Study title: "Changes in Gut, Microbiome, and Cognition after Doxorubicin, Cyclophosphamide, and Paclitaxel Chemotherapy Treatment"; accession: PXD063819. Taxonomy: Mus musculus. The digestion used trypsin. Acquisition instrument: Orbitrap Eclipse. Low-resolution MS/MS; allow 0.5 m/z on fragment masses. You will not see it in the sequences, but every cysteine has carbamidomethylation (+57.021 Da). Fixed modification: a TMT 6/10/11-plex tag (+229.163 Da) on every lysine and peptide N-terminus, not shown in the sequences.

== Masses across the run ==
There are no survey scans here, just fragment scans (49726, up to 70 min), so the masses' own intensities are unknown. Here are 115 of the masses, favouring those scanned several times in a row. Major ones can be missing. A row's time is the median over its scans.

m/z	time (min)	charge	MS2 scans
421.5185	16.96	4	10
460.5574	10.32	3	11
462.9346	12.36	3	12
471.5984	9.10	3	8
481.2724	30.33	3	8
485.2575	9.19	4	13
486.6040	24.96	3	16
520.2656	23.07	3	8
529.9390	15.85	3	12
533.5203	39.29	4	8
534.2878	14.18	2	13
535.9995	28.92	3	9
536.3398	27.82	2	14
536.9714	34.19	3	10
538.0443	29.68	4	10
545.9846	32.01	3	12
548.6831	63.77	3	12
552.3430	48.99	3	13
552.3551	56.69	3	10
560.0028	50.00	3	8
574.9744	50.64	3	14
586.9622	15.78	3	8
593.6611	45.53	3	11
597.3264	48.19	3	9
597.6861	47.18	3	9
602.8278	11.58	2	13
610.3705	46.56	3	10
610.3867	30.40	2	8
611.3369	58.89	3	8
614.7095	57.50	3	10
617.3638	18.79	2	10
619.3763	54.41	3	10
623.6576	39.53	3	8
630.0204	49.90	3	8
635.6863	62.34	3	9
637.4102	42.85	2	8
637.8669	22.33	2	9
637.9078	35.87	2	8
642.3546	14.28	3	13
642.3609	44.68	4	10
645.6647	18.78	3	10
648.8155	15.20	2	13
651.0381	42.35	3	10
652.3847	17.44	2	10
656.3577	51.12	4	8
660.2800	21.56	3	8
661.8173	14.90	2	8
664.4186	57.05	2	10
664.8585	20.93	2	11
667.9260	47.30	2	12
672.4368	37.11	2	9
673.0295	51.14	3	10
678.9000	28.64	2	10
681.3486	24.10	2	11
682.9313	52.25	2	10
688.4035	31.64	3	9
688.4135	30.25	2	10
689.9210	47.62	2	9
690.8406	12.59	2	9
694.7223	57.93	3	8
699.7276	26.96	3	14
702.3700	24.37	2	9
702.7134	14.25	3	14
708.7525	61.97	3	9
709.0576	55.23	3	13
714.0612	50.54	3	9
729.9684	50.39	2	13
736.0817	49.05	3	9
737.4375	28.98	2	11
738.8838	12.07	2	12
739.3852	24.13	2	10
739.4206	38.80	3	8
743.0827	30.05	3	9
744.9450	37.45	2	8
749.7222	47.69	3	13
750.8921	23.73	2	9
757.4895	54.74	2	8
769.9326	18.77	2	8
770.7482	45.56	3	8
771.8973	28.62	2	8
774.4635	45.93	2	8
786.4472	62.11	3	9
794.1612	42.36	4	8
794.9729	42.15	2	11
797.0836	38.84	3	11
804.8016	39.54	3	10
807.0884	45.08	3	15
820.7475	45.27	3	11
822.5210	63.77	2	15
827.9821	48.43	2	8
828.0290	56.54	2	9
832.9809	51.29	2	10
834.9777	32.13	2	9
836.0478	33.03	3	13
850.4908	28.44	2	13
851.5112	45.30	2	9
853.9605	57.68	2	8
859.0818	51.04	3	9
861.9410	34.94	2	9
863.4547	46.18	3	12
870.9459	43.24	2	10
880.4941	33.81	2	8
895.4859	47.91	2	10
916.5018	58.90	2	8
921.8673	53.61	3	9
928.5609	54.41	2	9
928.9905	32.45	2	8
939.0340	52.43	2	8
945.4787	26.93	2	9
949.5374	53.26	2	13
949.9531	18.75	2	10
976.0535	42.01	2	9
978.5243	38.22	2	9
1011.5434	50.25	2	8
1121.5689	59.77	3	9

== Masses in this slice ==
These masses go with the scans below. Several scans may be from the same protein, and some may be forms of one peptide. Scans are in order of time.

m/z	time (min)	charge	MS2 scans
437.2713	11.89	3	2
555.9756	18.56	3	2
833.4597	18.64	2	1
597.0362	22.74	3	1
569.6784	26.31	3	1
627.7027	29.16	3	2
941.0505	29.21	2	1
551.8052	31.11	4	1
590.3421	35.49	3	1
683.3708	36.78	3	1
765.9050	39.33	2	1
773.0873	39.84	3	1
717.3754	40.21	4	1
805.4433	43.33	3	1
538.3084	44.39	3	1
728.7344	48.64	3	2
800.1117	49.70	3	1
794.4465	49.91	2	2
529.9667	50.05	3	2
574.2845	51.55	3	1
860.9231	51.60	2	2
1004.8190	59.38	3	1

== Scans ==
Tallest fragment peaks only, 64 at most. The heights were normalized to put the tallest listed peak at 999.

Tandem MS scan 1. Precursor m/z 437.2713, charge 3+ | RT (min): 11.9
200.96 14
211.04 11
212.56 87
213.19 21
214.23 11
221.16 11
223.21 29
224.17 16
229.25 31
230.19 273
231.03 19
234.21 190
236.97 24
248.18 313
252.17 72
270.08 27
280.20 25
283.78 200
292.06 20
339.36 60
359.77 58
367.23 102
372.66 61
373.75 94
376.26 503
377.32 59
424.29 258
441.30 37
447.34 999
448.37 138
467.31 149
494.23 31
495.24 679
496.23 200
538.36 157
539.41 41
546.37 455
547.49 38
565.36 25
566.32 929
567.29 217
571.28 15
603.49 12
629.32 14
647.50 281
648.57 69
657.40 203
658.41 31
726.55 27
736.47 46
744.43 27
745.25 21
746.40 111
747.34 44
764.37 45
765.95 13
Fragment ions: {"447.34": "y2", "566.32": "b4", "495.24": "b3", "376.26": "y1", "546.37": "y3", "248.18": "b3 2+", "647.50": "y4", "424.29": "b2", "567.29": "b4 M+1", "496.23": "b3 M+1", "283.78": "b4 2+", "467.31": "a3", "448.37": "y2 M+1", "746.40": "b6-H2O", "367.23": "b1", "373.75": "b6-H2O 2+", "212.56": "b2 2+", "648.57": "y4 M+1", "372.66": "y5 2+", "377.32": "y1 M+1", "764.37": "b6", "747.34": "b6-H2O M+1", "547.49": "y3 M+1", "744.43": "y5"}
Proposed peptide: HGAAPTVAK, 99%

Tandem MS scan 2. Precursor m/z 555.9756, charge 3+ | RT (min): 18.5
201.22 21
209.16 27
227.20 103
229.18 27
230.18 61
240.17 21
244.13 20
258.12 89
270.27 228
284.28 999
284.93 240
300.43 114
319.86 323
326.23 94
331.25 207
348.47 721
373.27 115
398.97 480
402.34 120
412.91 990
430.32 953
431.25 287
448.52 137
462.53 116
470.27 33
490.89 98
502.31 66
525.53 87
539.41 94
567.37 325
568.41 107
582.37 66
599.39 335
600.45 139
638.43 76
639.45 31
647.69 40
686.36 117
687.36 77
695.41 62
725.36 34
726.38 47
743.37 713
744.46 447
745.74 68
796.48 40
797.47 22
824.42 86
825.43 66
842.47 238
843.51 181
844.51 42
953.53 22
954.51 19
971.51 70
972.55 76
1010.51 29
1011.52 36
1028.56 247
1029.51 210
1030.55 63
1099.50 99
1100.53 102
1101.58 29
Fragment ions: {"284.28": "b3 2+", "412.91": "b6 2+ or y12 3+", "430.32": "b2", "348.47": "b5 2+", "743.37": "y7", "744.46": "y7 M+1", "599.39": "y5", "567.37": "b3", "319.86": "b4 2+", "431.25": "b2 M+1", "1028.56": "y10", "842.47": "y8", "331.25": "b1", "600.45": "y5 M+1", "402.34": "a2", "686.36": "y6", "462.53": "b7 2+", "373.27": "y3", "300.43": "y5 2+", "568.41": "b3 M+1", "1099.50": "y11", "490.89": "b8 2+", "539.41": "a3", "525.53": "b9-H2O 2+", "824.42": "b6", "638.43": "b4", "971.51": "y9", "502.31": "y4", "582.37": "y5-NH3", "695.41": "b5", "726.38": "y7-NH3", "796.48": "a6", "1011.52": "y10-NH3", "639.45": "b4 M+1", "1010.51": "y10-H2O", "953.53": "y9-H2O"}
Proposed peptide: TVHAGEVGSPEVVR, 99%

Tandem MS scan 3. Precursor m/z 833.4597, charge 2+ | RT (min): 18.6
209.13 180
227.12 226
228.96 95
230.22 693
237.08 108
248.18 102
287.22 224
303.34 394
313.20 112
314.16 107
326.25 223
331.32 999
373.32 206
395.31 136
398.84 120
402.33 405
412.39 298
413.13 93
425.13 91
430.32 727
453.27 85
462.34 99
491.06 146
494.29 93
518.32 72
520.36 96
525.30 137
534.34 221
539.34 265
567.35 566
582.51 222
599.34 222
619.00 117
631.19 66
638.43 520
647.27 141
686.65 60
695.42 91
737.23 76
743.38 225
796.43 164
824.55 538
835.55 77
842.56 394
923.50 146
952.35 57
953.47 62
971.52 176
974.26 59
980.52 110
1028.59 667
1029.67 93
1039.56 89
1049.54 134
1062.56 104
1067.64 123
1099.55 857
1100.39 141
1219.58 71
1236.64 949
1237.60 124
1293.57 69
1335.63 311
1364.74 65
The same neutral mass as scan 2, in a different charge state and at about the same time. Recurring here: that scan's b7 2+, y3, y5, y7, y8, y9, y10 and y11.
Fragment ions: {"331.32": "b1", "1236.64": "y12", "1099.55": "y11", "430.32": "b2", "1028.59": "y10", "567.35": "b3", "638.43": "b4", "402.33": "a2", "303.34": "a1", "842.56": "y8", "1335.63": "y13", "412.39": "b2-H2O", "539.34": "a3", "743.38": "y7", "599.34": "y5", "534.34": "b9 2+", "373.32": "y3", "971.52": "y9", "796.43": "a6", "923.50": "b7", "1100.39": "y11 M+1", "1049.54": "b9-H2O", "1237.60": "y12 M+1", "1067.64": "b9", "619.00": "y12 2+", "980.52": "b8", "462.34": "b7 2+", "1029.67": "y10 M+1", "695.42": "b5", "1039.56": "a9", "1219.58": "y12-NH3", "1293.57": "b11", "1364.74": "a12", "953.47": "y9-H2O"}
Proposed peptide: TVHAGEVGSPEVVR, 99%

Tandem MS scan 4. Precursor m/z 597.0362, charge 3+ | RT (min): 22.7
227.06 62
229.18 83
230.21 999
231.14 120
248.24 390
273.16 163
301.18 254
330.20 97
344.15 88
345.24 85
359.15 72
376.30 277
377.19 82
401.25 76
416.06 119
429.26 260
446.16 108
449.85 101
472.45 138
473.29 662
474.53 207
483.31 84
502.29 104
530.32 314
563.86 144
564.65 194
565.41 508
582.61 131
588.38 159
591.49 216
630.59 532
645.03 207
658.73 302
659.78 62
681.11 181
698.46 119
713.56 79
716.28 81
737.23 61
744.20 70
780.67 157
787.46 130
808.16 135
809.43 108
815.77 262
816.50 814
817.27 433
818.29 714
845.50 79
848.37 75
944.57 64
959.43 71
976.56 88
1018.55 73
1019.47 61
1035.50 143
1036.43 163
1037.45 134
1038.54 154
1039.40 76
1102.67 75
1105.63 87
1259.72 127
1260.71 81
Fragment ions: {"473.29": "y2", "630.59": "y7 2+", "530.32": "b3", "658.73": "b8 2+", "376.30": "y1", "429.26": "b2", "301.18": "b1", "681.11": "y8 2+", "273.16": "a1", "1259.72": "y7", "698.46": "b5 or b9-H2O 2+", "416.06": "y3 2+", "502.29": "a3", "377.19": "y1 M+1", "1260.71": "y7 M+1", "845.50": "b6", "401.25": "a2", "959.43": "b7", "944.57": "y4"}
Proposed peptide: AQTPAFNKPK, 99%

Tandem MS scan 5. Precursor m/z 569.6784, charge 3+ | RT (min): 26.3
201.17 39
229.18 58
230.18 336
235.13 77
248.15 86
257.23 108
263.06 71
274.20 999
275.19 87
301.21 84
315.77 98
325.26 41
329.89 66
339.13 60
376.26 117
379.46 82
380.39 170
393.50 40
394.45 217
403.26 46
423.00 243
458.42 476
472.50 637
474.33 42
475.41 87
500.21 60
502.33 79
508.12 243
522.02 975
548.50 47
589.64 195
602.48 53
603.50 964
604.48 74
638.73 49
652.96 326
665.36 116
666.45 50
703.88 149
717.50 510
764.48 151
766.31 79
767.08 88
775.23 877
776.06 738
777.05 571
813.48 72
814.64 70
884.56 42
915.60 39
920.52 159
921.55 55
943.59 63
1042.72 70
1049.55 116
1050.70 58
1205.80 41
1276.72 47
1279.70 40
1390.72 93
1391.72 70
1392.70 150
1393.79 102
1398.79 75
Fragment ions: {"274.20": "y2", "522.02": "b6 2+", "603.50": "b7 2+", "472.50": "b5 2+", "717.50": "b9 2+", "652.96": "b8 2+", "423.00": "b4 2+", "394.45": "b3 2+", "920.52": "y8", "764.48": "y6", "703.88": "y10 2+", "1049.55": "y9", "665.36": "y5", "257.23": "y2-NH3", "767.08": "b10 2+", "301.21": "b1", "502.33": "y4", "1042.72": "b6", "329.89": "b2 2+", "943.59": "b5", "1050.70": "y9 M+1", "921.55": "y8 M+1", "666.45": "y5 M+1", "403.26": "y3", "1205.80": "b7"}
Proposed peptide: AKEGVVYVEVR, 99%

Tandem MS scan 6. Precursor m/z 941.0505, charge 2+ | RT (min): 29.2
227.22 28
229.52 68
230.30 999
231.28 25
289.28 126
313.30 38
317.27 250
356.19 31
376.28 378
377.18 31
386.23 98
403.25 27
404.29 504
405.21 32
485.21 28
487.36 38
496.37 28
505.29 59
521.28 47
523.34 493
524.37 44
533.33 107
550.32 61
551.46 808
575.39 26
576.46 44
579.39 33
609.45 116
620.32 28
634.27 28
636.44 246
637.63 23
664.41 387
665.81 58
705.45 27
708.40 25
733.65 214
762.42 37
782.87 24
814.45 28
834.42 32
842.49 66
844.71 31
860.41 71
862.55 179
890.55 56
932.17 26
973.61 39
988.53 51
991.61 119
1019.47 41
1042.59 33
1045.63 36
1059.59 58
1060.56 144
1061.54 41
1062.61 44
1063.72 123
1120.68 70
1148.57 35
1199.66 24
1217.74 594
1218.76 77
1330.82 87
Fragment ions: {"551.46": "b3", "1217.74": "y6", "404.29": "b2", "523.34": "a3", "664.41": "b4", "376.28": "y1 or a2", "317.27": "b1", "636.44": "a4", "733.65": "y2", "862.55": "y3", "289.28": "a1", "991.61": "y4", "609.45": "y6 2+", "533.33": "b3-H2O", "386.23": "b2-H2O", "1330.82": "y7", "1218.76": "y6 M+1", "1120.68": "y5", "890.55": "b6", "1019.47": "b7", "973.61": "y4-H2O", "1148.57": "b8", "405.21": "b2 M+1", "932.17": "precursor-H2O 2+", "1199.66": "y6-H2O"}
Proposed peptide: SSFLPEEEKK, 99%

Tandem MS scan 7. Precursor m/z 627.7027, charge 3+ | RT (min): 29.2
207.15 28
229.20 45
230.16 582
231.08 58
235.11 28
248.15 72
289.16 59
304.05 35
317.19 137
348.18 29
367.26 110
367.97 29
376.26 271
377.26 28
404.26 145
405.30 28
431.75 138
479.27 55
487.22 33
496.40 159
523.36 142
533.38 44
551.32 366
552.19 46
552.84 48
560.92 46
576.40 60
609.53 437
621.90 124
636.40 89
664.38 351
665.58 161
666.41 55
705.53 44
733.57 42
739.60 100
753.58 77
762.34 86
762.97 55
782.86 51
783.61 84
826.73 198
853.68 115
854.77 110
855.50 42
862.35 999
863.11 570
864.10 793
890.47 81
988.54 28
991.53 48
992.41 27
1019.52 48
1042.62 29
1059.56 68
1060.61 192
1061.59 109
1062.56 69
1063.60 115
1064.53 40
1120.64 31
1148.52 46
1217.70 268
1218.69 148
The same neutral mass as scan 6, at another charge and at about the same time. Recurring here: that scan's b6, b7, b8, y2, y4, y5, y6 and y6 2+.
Fragment ions: {"609.53": "y6 2+", "551.32": "b3", "664.38": "b4", "376.26": "y1", "1217.70": "y6", "496.40": "y4 2+", "1218.69": "y6 M+1", "404.26": "b2", "523.36": "a3", "431.75": "y3 2+", "317.19": "b1", "621.90": "precursor-H2O 3+", "367.26": "y2 2+", "739.60": "y8 2+", "636.40": "a4", "890.47": "b6", "753.58": "b9 2+", "289.16": "a1", "782.86": "y9 2+", "991.53": "y4", "1019.52": "b7", "552.19": "b3 M+1", "1148.52": "b8", "560.92": "y5 2+", "533.38": "b3-H2O", "733.57": "y2", "1120.64": "y5", "377.26": "y1 M+1", "405.30": "b2 M+1", "992.41": "y4 M+1"}
Proposed peptide: SSFLPEEEKK, 99%

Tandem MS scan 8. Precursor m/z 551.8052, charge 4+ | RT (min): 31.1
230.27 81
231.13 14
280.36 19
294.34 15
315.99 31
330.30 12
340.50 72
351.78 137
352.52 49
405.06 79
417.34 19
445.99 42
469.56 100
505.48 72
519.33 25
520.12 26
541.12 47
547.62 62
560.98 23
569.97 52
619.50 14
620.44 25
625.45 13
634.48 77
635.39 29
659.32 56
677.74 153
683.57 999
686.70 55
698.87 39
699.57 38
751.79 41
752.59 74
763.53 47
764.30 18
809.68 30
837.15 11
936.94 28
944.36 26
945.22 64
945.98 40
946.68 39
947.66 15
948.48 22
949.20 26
Fragment ions: {"351.78": "b2 2+", "469.56": "y5 2+", "634.48": "b7 2+", "569.97": "b6 2+", "763.53": "b9 2+", "751.79": "y10 2+", "698.87": "b8 2+", "809.68": "y11 2+", "519.33": "b5 2+"}
Proposed peptide: KDMGFTEEEFKR, 99%

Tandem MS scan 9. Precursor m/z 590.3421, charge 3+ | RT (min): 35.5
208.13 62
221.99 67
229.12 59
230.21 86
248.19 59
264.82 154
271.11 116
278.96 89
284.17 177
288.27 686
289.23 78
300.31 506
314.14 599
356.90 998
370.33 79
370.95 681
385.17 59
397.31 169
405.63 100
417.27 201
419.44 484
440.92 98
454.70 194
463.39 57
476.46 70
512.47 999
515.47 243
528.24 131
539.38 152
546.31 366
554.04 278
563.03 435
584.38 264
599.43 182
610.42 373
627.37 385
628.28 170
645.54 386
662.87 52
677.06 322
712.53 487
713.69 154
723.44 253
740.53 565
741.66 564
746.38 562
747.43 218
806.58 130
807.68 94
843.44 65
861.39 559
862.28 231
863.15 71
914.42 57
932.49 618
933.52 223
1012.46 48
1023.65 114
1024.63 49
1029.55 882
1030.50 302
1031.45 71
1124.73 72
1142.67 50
Fragment ions: {"512.47": "b8 2+", "1029.55": "y9", "288.27": "y2", "370.95": "b5 2+", "932.49": "y8", "314.14": "b4 2+", "740.53": "b5", "746.38": "y6", "861.39": "y7", "419.44": "b6 2+", "563.03": "b9 2+", "645.54": "y5", "627.37": "b4", "610.42": "b4-NH3", "546.31": "y4", "677.06": "b11 2+", "1030.50": "y9 M+1", "554.04": "b9-H2O 2+", "584.38": "precursor-H2O 3+", "723.44": "b5-NH3", "515.47": "y9 2+", "862.28": "y7 M+1", "933.52": "y8 M+1", "747.43": "y6 M+1", "417.27": "y3", "454.70": "b7 2+", "599.43": "a4", "628.28": "b4 M+1", "539.38": "b3-NH3", "271.11": "y2-NH3", "1023.65": "b8", "278.96": "b3 2+", "1124.73": "b9", "843.44": "y7-H2O", "914.42": "y8-H2O", "1142.67": "y10", "1024.63": "b8 M+1", "1012.46": "y9-NH3"}
Proposed peptide: RGIALPADTVEELR, 99%

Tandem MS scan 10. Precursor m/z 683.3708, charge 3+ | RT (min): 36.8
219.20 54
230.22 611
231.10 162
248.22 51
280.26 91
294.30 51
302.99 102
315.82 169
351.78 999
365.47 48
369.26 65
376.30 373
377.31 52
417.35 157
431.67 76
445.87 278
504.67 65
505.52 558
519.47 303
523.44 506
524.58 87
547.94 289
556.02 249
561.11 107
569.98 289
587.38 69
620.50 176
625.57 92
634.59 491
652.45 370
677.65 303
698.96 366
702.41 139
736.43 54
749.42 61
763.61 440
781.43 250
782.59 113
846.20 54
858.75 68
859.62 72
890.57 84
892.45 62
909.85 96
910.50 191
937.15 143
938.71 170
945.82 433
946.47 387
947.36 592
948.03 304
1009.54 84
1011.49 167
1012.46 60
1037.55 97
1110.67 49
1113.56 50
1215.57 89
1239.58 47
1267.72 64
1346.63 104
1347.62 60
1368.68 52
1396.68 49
Compared with scan 8, the neutral mass is about 156.10 Da lighter. Shared peaks include scan 8's b2 2+, b5 2+, b6 2+, b7 2+, b8 2+ and b9 2+.
Fragment ions: {"351.78": "b2 2+", "523.44": "y2", "634.59": "b7 2+", "763.61": "b9 2+", "376.30": "y1", "652.45": "y3", "698.96": "b8 2+", "519.47": "b5 2+", "677.65": "precursor-H2O 3+", "569.98": "b6 2+", "445.87": "b4 2+", "781.43": "y4", "910.50": "y5", "1011.49": "y6", "417.35": "b3 2+", "702.41": "b2", "782.59": "y4 M+1", "561.11": "b6-H2O 2+", "1346.63": "y9", "1037.55": "b5", "625.57": "b7-H2O 2+", "1215.57": "y8", "524.58": "y2 M+1", "890.57": "b4", "587.38": "b1", "1267.72": "b7", "892.45": "y5-H2O", "1347.62": "y9 M+1", "1012.46": "y6 M+1", "377.31": "y1 M+1", "294.30": "b1 2+", "1396.68": "b8"}
Proposed peptide: KDMGFTEEEFK, 99%

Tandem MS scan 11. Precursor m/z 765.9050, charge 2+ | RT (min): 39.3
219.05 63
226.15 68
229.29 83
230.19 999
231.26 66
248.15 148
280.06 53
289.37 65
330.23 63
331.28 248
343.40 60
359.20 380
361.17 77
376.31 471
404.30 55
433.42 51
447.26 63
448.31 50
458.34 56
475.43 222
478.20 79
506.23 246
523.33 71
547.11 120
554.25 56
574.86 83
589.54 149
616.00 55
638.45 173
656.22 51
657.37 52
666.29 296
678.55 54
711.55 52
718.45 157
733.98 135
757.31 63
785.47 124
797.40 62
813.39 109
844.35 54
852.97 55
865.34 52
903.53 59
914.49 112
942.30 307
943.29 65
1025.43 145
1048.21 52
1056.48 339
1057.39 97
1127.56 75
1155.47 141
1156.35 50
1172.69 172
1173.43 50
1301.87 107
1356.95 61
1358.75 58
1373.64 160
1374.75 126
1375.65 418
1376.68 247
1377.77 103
Fragment ions: {"376.31": "y1", "359.20": "b1", "1056.48": "b6", "942.30": "b5", "666.29": "b3", "331.28": "a1", "506.23": "b2", "475.43": "y2", "638.45": "a3", "1172.69": "y7", "718.45": "y4", "589.54": "y3", "1025.43": "y6", "1155.47": "b7", "785.47": "a4", "914.49": "a5", "813.39": "b4", "1057.39": "b6 M+1", "478.20": "a2", "1127.56": "a7", "943.29": "b5 M+1", "458.34": "y2-NH3", "865.34": "y5", "433.42": "y5 2+", "1156.35": "b7 M+1"}
Proposed peptide: EFCFENVK, 99%

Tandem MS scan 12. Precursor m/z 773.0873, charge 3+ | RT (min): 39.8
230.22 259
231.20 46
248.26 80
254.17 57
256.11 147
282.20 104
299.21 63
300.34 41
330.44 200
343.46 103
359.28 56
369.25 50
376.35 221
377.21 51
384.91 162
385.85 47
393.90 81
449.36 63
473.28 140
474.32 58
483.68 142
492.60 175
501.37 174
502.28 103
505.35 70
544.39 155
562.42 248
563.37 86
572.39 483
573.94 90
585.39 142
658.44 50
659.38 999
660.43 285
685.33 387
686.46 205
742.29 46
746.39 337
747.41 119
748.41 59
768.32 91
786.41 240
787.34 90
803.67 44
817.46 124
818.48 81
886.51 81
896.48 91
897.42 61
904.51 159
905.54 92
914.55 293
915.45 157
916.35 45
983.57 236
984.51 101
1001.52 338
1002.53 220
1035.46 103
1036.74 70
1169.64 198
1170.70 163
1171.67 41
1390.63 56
Fragment ions: {"659.38": "y4", "572.39": "b3", "685.33": "b4", "1001.52": "b7", "746.39": "y5", "914.55": "b6", "660.43": "y4 M+1", "562.42": "y3", "786.41": "b5", "983.57": "b7-H2O", "376.35": "y1", "1002.53": "b7 M+1", "686.46": "b4 M+1", "330.44": "y4 2+", "1169.64": "b9", "1170.70": "b9 M+1", "904.51": "y7", "915.45": "b6 M+1", "544.39": "a3 or y3-H2O", "585.39": "b9 2+", "473.28": "b2", "817.46": "y6", "747.41": "y5 M+1", "343.46": "b4 2+", "1035.46": "y8", "905.54": "y7 M+1", "896.48": "b6-H2O", "787.34": "b5 M+1", "563.37": "y3 M+1", "393.90": "b5 2+", "818.48": "y6 M+1", "886.51": "y7-H2O or a6", "505.35": "y2", "474.32": "b2 M+1", "377.21": "y1 M+1"}
Proposed peptide: ENVLTQSPAIMSASPGEK, 99%

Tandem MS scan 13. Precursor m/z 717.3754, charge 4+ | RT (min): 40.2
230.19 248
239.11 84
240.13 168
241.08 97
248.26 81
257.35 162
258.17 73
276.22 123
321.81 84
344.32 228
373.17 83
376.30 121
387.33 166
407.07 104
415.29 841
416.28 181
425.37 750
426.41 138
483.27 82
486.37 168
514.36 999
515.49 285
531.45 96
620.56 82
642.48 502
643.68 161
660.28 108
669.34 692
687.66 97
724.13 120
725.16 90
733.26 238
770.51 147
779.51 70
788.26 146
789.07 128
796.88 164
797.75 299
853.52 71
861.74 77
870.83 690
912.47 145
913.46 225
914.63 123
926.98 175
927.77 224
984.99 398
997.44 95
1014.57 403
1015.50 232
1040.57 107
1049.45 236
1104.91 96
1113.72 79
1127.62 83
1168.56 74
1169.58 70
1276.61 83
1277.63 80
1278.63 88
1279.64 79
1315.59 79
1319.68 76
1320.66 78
Fragment ions: {"514.36": "b3", "415.29": "b2", "425.37": "y3", "669.34": "y11 2+", "870.83": "y14 2+", "642.48": "b4", "1014.57": "b7", "984.99": "y16 2+", "515.49": "b3 M+1", "733.26": "y12 2+", "1049.45": "y17 2+", "1015.50": "b7 M+1", "344.32": "b1 or y5 2+", "913.46": "y7", "416.28": "b2 M+1", "926.98": "y15 2+", "486.37": "a3", "387.33": "a2", "796.88": "y13 2+", "643.68": "b4 M+1", "770.51": "b5", "426.41": "y3 M+1", "914.63": "y7 M+1", "724.13": "y12-H2O 2+", "997.44": "b7-NH3", "1127.62": "b8", "620.56": "y10 2+", "1320.66": "y11-NH3 M+1", "861.74": "y14-H2O 2+", "1319.68": "y11-NH3"}
Proposed peptide: NAVQQEDLFQQPGLRPEFDHIR, 99%

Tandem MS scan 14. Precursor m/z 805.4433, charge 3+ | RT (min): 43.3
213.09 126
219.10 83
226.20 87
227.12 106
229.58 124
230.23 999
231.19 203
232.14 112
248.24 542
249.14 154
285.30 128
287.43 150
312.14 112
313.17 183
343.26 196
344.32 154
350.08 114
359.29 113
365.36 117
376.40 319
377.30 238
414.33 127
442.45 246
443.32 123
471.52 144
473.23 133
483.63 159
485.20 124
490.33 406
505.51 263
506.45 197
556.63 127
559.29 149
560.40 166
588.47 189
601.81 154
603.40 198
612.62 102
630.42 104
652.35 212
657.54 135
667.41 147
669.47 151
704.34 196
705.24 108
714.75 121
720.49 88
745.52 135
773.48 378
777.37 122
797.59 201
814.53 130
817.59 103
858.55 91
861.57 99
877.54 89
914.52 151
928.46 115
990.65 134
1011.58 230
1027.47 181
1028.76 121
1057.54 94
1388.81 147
Fragment ions: {"490.33": "y2", "376.40": "y1", "1011.58": "y7", "652.35": "b3", "603.40": "y3", "704.34": "y4", "914.52": "y6", "473.23": "y2-NH3", "359.29": "y1-NH3", "705.24": "y4 M+1", "817.59": "y5", "877.54": "b5"}
Proposed peptide: M(ox)QFPQVDPSQPPLTINK, 99%

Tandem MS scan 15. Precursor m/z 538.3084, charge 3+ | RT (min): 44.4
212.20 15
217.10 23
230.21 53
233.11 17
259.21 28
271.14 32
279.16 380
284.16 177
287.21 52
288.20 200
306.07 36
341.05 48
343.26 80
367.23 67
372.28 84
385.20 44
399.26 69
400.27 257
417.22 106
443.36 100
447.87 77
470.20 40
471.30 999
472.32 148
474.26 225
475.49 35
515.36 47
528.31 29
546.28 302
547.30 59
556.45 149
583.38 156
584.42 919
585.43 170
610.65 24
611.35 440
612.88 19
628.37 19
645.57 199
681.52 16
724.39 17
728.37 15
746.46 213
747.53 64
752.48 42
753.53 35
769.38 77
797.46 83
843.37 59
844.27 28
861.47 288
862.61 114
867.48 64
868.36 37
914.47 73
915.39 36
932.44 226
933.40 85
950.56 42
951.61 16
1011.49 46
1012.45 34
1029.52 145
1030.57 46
Compared with scan 9, this peptide measures about 156.10 Da lighter. Recurring here: that scan's y2, y3, y4, y6, y7, y8, y9 and y9 2+. Moved by the same mass: scan 9's b4 to 471.30 (b3 here), b5 to 584.42 (b4 here), b8 to 867.48 (b7 here).
Fragment ions: {"471.30": "b3", "584.42": "b4", "546.28": "y4", "861.47": "y7", "400.27": "b2", "932.44": "y8", "746.46": "y6", "288.20": "y2", "585.43": "b4 M+1", "556.45": "a4", "472.32": "b3 M+1", "1029.52": "y9", "862.61": "y7 M+1", "417.22": "y3", "443.36": "a3", "933.40": "y8 M+1", "372.28": "a2", "914.47": "y8-H2O", "399.26": "y3-H2O", "747.53": "y6 M+1", "867.48": "b7", "843.37": "y7-H2O", "547.30": "y4 M+1", "287.21": "b1", "515.36": "y9 2+", "1030.57": "y9 M+1", "1011.49": "y9-H2O", "752.48": "b6", "950.56": "b8-H2O", "868.36": "b7 M+1", "271.14": "y2-NH3", "528.31": "y4-H2O", "844.27": "y7-H2O M+1", "259.21": "a1", "681.52": "b5", "951.61": "b8-H2O M+1"}
Proposed peptide: GIALPADTVEELR, 99%

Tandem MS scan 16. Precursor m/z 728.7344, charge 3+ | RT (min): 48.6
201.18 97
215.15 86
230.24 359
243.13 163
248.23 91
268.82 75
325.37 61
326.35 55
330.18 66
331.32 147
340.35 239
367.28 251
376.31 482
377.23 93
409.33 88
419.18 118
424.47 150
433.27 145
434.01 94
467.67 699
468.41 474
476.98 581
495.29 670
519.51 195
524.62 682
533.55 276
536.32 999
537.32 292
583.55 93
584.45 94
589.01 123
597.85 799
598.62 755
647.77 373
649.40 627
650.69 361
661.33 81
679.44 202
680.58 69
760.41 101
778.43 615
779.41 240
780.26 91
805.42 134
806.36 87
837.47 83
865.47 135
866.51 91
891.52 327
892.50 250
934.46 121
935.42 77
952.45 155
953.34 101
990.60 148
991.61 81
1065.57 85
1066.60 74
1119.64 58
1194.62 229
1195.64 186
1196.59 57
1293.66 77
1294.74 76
Fragment ions: {"536.32": "y2", "597.85": "b8 2+", "495.29": "b2", "649.40": "y3", "778.43": "y4", "476.98": "b6 2+", "376.31": "y1", "647.77": "b9 2+", "891.52": "y5", "537.32": "y2 M+1", "533.55": "b7 2+", "367.28": "b1", "779.41": "y4 M+1", "340.35": "b4 2+", "1194.62": "b8", "679.44": "b4", "1195.64": "b8 M+1", "952.45": "b6", "990.60": "y6", "433.27": "b5 2+", "865.47": "b5", "589.01": "b8-H2O 2+", "934.46": "b6-H2O", "953.34": "b6 M+1", "760.41": "y4-H2O", "377.23": "y1 M+1", "248.23": "b2 2+", "866.51": "b5 M+1", "1065.57": "b7", "837.47": "a5", "991.61": "y6 M+1", "661.33": "b4-H2O", "1293.66": "b9", "1294.74": "b9 M+1", "268.82": "y2 2+", "680.58": "b4 M+1", "325.37": "y3 2+", "1119.64": "y7"}
Proposed peptide: HQPSWSLEVLELCK, 99%

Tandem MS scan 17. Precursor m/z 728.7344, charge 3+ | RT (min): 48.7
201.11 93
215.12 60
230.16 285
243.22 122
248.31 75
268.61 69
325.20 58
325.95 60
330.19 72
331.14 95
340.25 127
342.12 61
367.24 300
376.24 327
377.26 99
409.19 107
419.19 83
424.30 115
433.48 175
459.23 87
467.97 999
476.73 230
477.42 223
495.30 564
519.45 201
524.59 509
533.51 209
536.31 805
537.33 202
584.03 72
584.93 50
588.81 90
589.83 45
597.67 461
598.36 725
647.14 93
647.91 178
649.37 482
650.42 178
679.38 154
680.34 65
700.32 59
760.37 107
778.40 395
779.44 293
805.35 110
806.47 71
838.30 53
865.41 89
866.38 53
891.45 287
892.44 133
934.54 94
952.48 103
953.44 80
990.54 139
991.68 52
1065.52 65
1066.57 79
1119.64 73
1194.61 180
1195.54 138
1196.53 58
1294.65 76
The same precursor as scan 16 and at about the same time. Recurring here: that scan's y2, y2 2+, y3, y3 2+, y4, y5, y6 and y7.
Fragment ions: {"536.31": "y2", "495.30": "b2", "649.37": "y3", "597.67": "b8 2+", "778.40": "y4", "376.24": "y1", "367.24": "b1", "891.45": "y5", "476.73": "b6 2+", "533.51": "b7 2+", "537.33": "y2 M+1", "1194.61": "b8", "650.42": "y3 M+1", "433.48": "b5 2+", "679.38": "b4", "990.54": "y6", "1195.54": "b8 M+1", "892.44": "y5 M+1", "340.25": "b4 2+", "760.37": "y4-H2O", "952.48": "b6", "377.26": "y1 M+1", "934.54": "b6-H2O", "647.14": "b9 2+", "588.81": "b8-H2O 2+", "865.41": "b5", "248.31": "b2 2+", "1119.64": "y7", "268.61": "y2 2+", "680.34": "b4 M+1", "1065.52": "b7", "325.20": "y3 2+", "866.38": "b5 M+1", "991.68": "y6 M+1"}
Proposed peptide: HQPSWSLEVLELCK, 99%

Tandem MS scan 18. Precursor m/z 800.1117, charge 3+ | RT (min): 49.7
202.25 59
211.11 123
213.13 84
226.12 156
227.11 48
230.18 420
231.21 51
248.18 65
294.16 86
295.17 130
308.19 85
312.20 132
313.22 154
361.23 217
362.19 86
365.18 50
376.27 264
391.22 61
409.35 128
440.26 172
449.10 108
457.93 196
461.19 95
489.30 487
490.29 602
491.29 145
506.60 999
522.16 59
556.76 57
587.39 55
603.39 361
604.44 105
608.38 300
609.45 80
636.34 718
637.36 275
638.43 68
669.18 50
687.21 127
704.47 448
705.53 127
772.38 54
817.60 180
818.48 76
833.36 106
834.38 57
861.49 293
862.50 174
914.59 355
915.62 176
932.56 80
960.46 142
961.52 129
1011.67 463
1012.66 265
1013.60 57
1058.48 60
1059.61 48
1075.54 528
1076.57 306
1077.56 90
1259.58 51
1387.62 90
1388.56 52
Compared with scan 14, the neutral mass is about 15.99 Da lighter. The peaks in common include that scan's y1, y2, y3, y4, y5, y6 and y7. Shifted by that mass: scan 14's b3 to 636.34, b5 to 861.49.
Fragment ions: {"506.60": "y7 2+", "636.34": "b3", "490.29": "y2", "1075.54": "b7", "489.30": "b2", "1011.67": "y7", "704.47": "y4", "603.39": "y3", "914.59": "y6", "1076.57": "b7 M+1", "608.38": "a3", "861.49": "b5", "637.36": "b3 M+1", "1012.66": "y7 M+1", "376.27": "y1", "361.23": "b1", "457.93": "y6 2+", "817.60": "y5", "915.62": "y6 M+1", "862.50": "b5 M+1", "491.29": "y2 M+1", "960.46": "b6", "409.35": "y5 2+", "705.53": "y4 M+1", "833.36": "y13 2+", "604.44": "y3 M+1", "461.19": "a2", "1387.62": "b10", "932.56": "a6", "818.48": "y5 M+1", "1058.48": "b7-NH3", "1388.56": "b10 M+1", "1259.58": "b9", "1059.61": "b7-NH3 M+1"}
Proposed peptide: MQFPQVDPSQPPLTINK, 99%

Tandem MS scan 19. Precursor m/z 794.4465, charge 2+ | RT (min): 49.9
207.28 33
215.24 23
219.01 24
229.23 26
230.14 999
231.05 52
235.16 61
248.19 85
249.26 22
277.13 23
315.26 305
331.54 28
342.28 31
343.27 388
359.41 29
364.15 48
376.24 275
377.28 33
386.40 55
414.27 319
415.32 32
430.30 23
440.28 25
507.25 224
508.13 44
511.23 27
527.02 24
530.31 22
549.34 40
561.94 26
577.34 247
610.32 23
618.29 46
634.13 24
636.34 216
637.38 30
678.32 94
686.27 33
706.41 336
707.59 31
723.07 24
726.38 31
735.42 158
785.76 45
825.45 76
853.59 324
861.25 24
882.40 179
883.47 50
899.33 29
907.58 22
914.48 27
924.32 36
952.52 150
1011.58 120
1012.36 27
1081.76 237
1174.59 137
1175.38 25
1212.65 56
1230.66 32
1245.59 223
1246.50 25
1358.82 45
Fragment ions: {"343.27": "b1", "706.41": "b4", "853.59": "b5", "414.27": "b2", "315.26": "a1", "376.24": "y1", "577.34": "b3", "1081.76": "b7", "507.25": "y2", "1245.59": "y8", "636.34": "y3", "882.40": "y5", "735.42": "y4", "952.52": "b6", "1174.59": "y7", "1011.58": "y6", "678.32": "a4", "825.45": "a5", "1212.65": "b8", "386.40": "a2", "883.47": "y5 M+1", "618.29": "y3-H2O", "508.13": "y2 M+1", "549.34": "a3", "377.28": "y1 M+1", "415.32": "b2 M+1", "707.59": "b4 M+1", "637.38": "y3 M+1", "1246.50": "y8 M+1"}
Proposed peptide: IAYEFVEMK, 99%

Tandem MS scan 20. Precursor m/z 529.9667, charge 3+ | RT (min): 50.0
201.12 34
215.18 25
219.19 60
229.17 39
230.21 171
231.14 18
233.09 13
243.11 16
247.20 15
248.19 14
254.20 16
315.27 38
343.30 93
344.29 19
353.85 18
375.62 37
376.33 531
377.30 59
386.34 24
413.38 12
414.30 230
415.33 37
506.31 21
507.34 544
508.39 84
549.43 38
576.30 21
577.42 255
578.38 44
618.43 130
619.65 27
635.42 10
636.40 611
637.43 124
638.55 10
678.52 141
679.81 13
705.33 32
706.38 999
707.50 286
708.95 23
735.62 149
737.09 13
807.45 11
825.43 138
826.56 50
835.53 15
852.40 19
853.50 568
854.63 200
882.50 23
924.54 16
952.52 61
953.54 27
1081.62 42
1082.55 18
The same neutral mass as scan 19, in a different charge state and at about the same time. The peaks in common include scan 19's b5, b6, b7, y1, y2, y3, y4 and y5.
Fragment ions: {"706.38": "b4", "636.40": "y3", "853.50": "b5", "507.34": "y2", "376.33": "y1", "707.50": "b4 M+1", "577.42": "b3", "414.30": "b2", "854.63": "b5 M+1", "735.62": "y4", "618.43": "y3-H2O", "637.43": "y3 M+1", "343.30": "b1", "508.39": "y2 M+1", "952.52": "b6", "377.30": "y1 M+1", "578.38": "b3 M+1", "1081.62": "b7", "549.43": "a3", "315.27": "a1", "415.33": "b2 M+1", "953.54": "b6 M+1", "386.34": "a2", "882.50": "y5", "506.31": "y6 2+", "1082.55": "b7 M+1"}
Proposed peptide: IAYEFVEMK, 99%

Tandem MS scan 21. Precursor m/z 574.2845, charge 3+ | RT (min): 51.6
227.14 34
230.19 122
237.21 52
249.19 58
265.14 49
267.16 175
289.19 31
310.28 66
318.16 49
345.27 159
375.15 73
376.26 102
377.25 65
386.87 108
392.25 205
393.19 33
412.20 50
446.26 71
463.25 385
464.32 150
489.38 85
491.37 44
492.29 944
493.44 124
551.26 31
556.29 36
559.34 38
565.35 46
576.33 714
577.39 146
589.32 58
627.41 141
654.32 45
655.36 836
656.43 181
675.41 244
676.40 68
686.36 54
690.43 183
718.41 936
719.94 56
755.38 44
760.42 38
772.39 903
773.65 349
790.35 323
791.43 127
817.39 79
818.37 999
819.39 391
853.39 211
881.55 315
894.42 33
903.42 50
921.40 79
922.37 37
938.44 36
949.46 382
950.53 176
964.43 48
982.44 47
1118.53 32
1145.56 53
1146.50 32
Fragment ions: {"818.37": "b4", "492.29": "b2", "772.39": "y7", "655.36": "b3", "576.33": "y5", "819.39": "b4 M+1", "463.25": "y4", "949.46": "b5", "773.65": "b11 2+", "675.41": "y6", "392.25": "y3", "656.43": "b3 M+1", "950.53": "b5 M+1", "577.39": "y5 M+1", "627.41": "a3", "493.44": "b2 M+1", "386.87": "y7 2+", "375.15": "y3-NH3", "446.26": "y4-NH3", "676.40": "y6 M+1", "1145.56": "b7", "903.42": "y8", "318.16": "y2-NH3", "755.38": "y7-NH3", "559.34": "y5-NH3", "393.19": "y3 M+1", "1146.50": "b7 M+1"}
Proposed peptide: FDYYMPVIAGCR, 99%

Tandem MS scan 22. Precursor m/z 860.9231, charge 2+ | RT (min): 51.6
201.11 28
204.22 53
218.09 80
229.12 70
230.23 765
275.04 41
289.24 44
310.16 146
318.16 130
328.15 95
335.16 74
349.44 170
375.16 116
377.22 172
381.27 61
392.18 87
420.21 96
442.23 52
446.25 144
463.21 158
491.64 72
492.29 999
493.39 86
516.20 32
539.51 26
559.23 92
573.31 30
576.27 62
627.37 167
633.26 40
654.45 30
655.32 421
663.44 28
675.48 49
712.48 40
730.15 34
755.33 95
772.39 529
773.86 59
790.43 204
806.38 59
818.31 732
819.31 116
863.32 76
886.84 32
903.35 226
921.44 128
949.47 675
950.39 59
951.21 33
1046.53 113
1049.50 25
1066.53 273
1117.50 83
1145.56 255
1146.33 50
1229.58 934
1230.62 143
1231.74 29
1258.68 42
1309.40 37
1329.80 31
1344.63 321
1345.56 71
Same neutral mass as scan 21, at another charge and at about the same time. Shared peaks include that scan's b5, b7, y3, y4, y5, y6, y7 and y8.
Fragment ions: {"492.29": "b2", "1229.58": "y10", "818.31": "b4", "949.47": "b5", "772.39": "y7", "655.32": "b3", "1344.63": "y11", "1066.53": "y9", "1145.56": "b7", "903.35": "y8", "790.43": "a4", "377.22": "b1", "627.37": "a3", "463.21": "y4", "446.25": "y4-NH3", "1230.62": "y10 M+1", "318.16": "y2-NH3", "921.44": "a5", "819.31": "b4 M+1", "375.16": "y3-NH3", "1046.53": "b6", "755.33": "y7-NH3", "559.23": "y5-NH3", "392.18": "y3", "493.39": "b2 M+1", "335.16": "y2", "1345.56": "y11 M+1", "576.27": "y5", "950.39": "b5 M+1", "675.48": "y6", "1258.68": "b8", "1329.80": "b9", "1049.50": "y9-NH3"}
Proposed peptide: FDYYMPVIAGCR, 99%

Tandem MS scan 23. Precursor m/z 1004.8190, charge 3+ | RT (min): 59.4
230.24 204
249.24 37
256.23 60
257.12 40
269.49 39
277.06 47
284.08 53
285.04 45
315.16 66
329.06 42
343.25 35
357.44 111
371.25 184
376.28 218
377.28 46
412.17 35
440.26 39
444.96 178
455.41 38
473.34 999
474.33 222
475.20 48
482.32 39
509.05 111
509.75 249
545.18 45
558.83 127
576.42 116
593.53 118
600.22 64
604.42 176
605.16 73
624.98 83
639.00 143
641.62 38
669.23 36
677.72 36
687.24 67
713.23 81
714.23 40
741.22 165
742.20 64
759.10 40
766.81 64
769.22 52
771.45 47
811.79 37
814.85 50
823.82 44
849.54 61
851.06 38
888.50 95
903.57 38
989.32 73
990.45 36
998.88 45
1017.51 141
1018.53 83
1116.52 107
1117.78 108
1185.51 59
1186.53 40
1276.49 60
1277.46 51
Fragment ions: {"473.34": "y2", "474.33": "y2 M+1", "376.28": "y1", "371.25": "b4 2+", "444.96": "b5 2+", "604.42": "b3", "741.22": "b4", "639.00": "b8 2+", "1017.51": "b6", "558.83": "b7 2+ or y8 2+", "576.42": "a3", "509.05": "b6 2+", "1116.52": "b7 or y8", "888.50": "b5", "1018.53": "b6 M+1", "742.20": "b4 M+1", "1276.49": "b8", "1277.46": "b8 M+1", "377.28": "y1 M+1", "823.82": "b11 2+"}
Proposed peptide: ENMHFEVCPWSSYLTGAWDPK, 98%

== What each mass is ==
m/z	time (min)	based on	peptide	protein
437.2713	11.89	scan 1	HGAAPTVAK	Aldh16a1
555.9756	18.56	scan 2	TVHAGEVGSPEVVR	Ada
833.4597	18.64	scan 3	TVHAGEVGSPEVVR	Ada
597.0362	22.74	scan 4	AQTPAFNKPK	Ada
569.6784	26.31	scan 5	AKEGVVYVEVR	Ada
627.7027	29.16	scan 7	SSFLPEEEKK	Ada
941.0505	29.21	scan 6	SSFLPEEEKK	Ada
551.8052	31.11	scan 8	KDMGFTEEEFKR	Ada
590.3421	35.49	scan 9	RGIALPADTVEELR	Ada
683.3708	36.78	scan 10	KDMGFTEEEFK	Ada
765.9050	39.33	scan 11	EFCFENVK	Inpp5b
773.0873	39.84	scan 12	ENVLTQSPAIMSASPGEK	Igkv4-57-1
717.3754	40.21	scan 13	NAVQQEDLFQQPGLRPEFDHIR	Inpp5b
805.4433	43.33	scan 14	M(ox)QFPQVDPSQPPLTINK	Inpp5b
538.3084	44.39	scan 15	GIALPADTVEELR	Ada
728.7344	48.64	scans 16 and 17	HQPSWSLEVLELCK	Ada
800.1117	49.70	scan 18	MQFPQVDPSQPPLTINK	Inpp5b
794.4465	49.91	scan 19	IAYEFVEMK	Ada
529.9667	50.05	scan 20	IAYEFVEMK	Ada
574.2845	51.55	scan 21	FDYYMPVIAGCR	Ada
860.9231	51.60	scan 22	FDYYMPVIAGCR	Ada
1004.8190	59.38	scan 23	ENMHFEVCPWSSYLTGAWDPK	Ada

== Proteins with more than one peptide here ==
- Scans 2, 3, 4, 5, 6, 7, 8, 9, 10, 15, 16, 17, 19, 20, 21, 22 and 23: 12 peptides of Adenosine deaminase (Ada, P03958). These scans cover residues 2-11, 34-47, 65-76, 82-101, 157-170, 212-225, 255-275, 313-324 and 332-341 of its 352 residues.
- Scans 11, 13, 14 and 18: 3 peptides of Type II inositol 1,4,5-trisphosphate 5-phosphatase (Inpp5b, Q8K337). These scans cover residues 502-518, 676-683 and 843-864 of its 993 residues.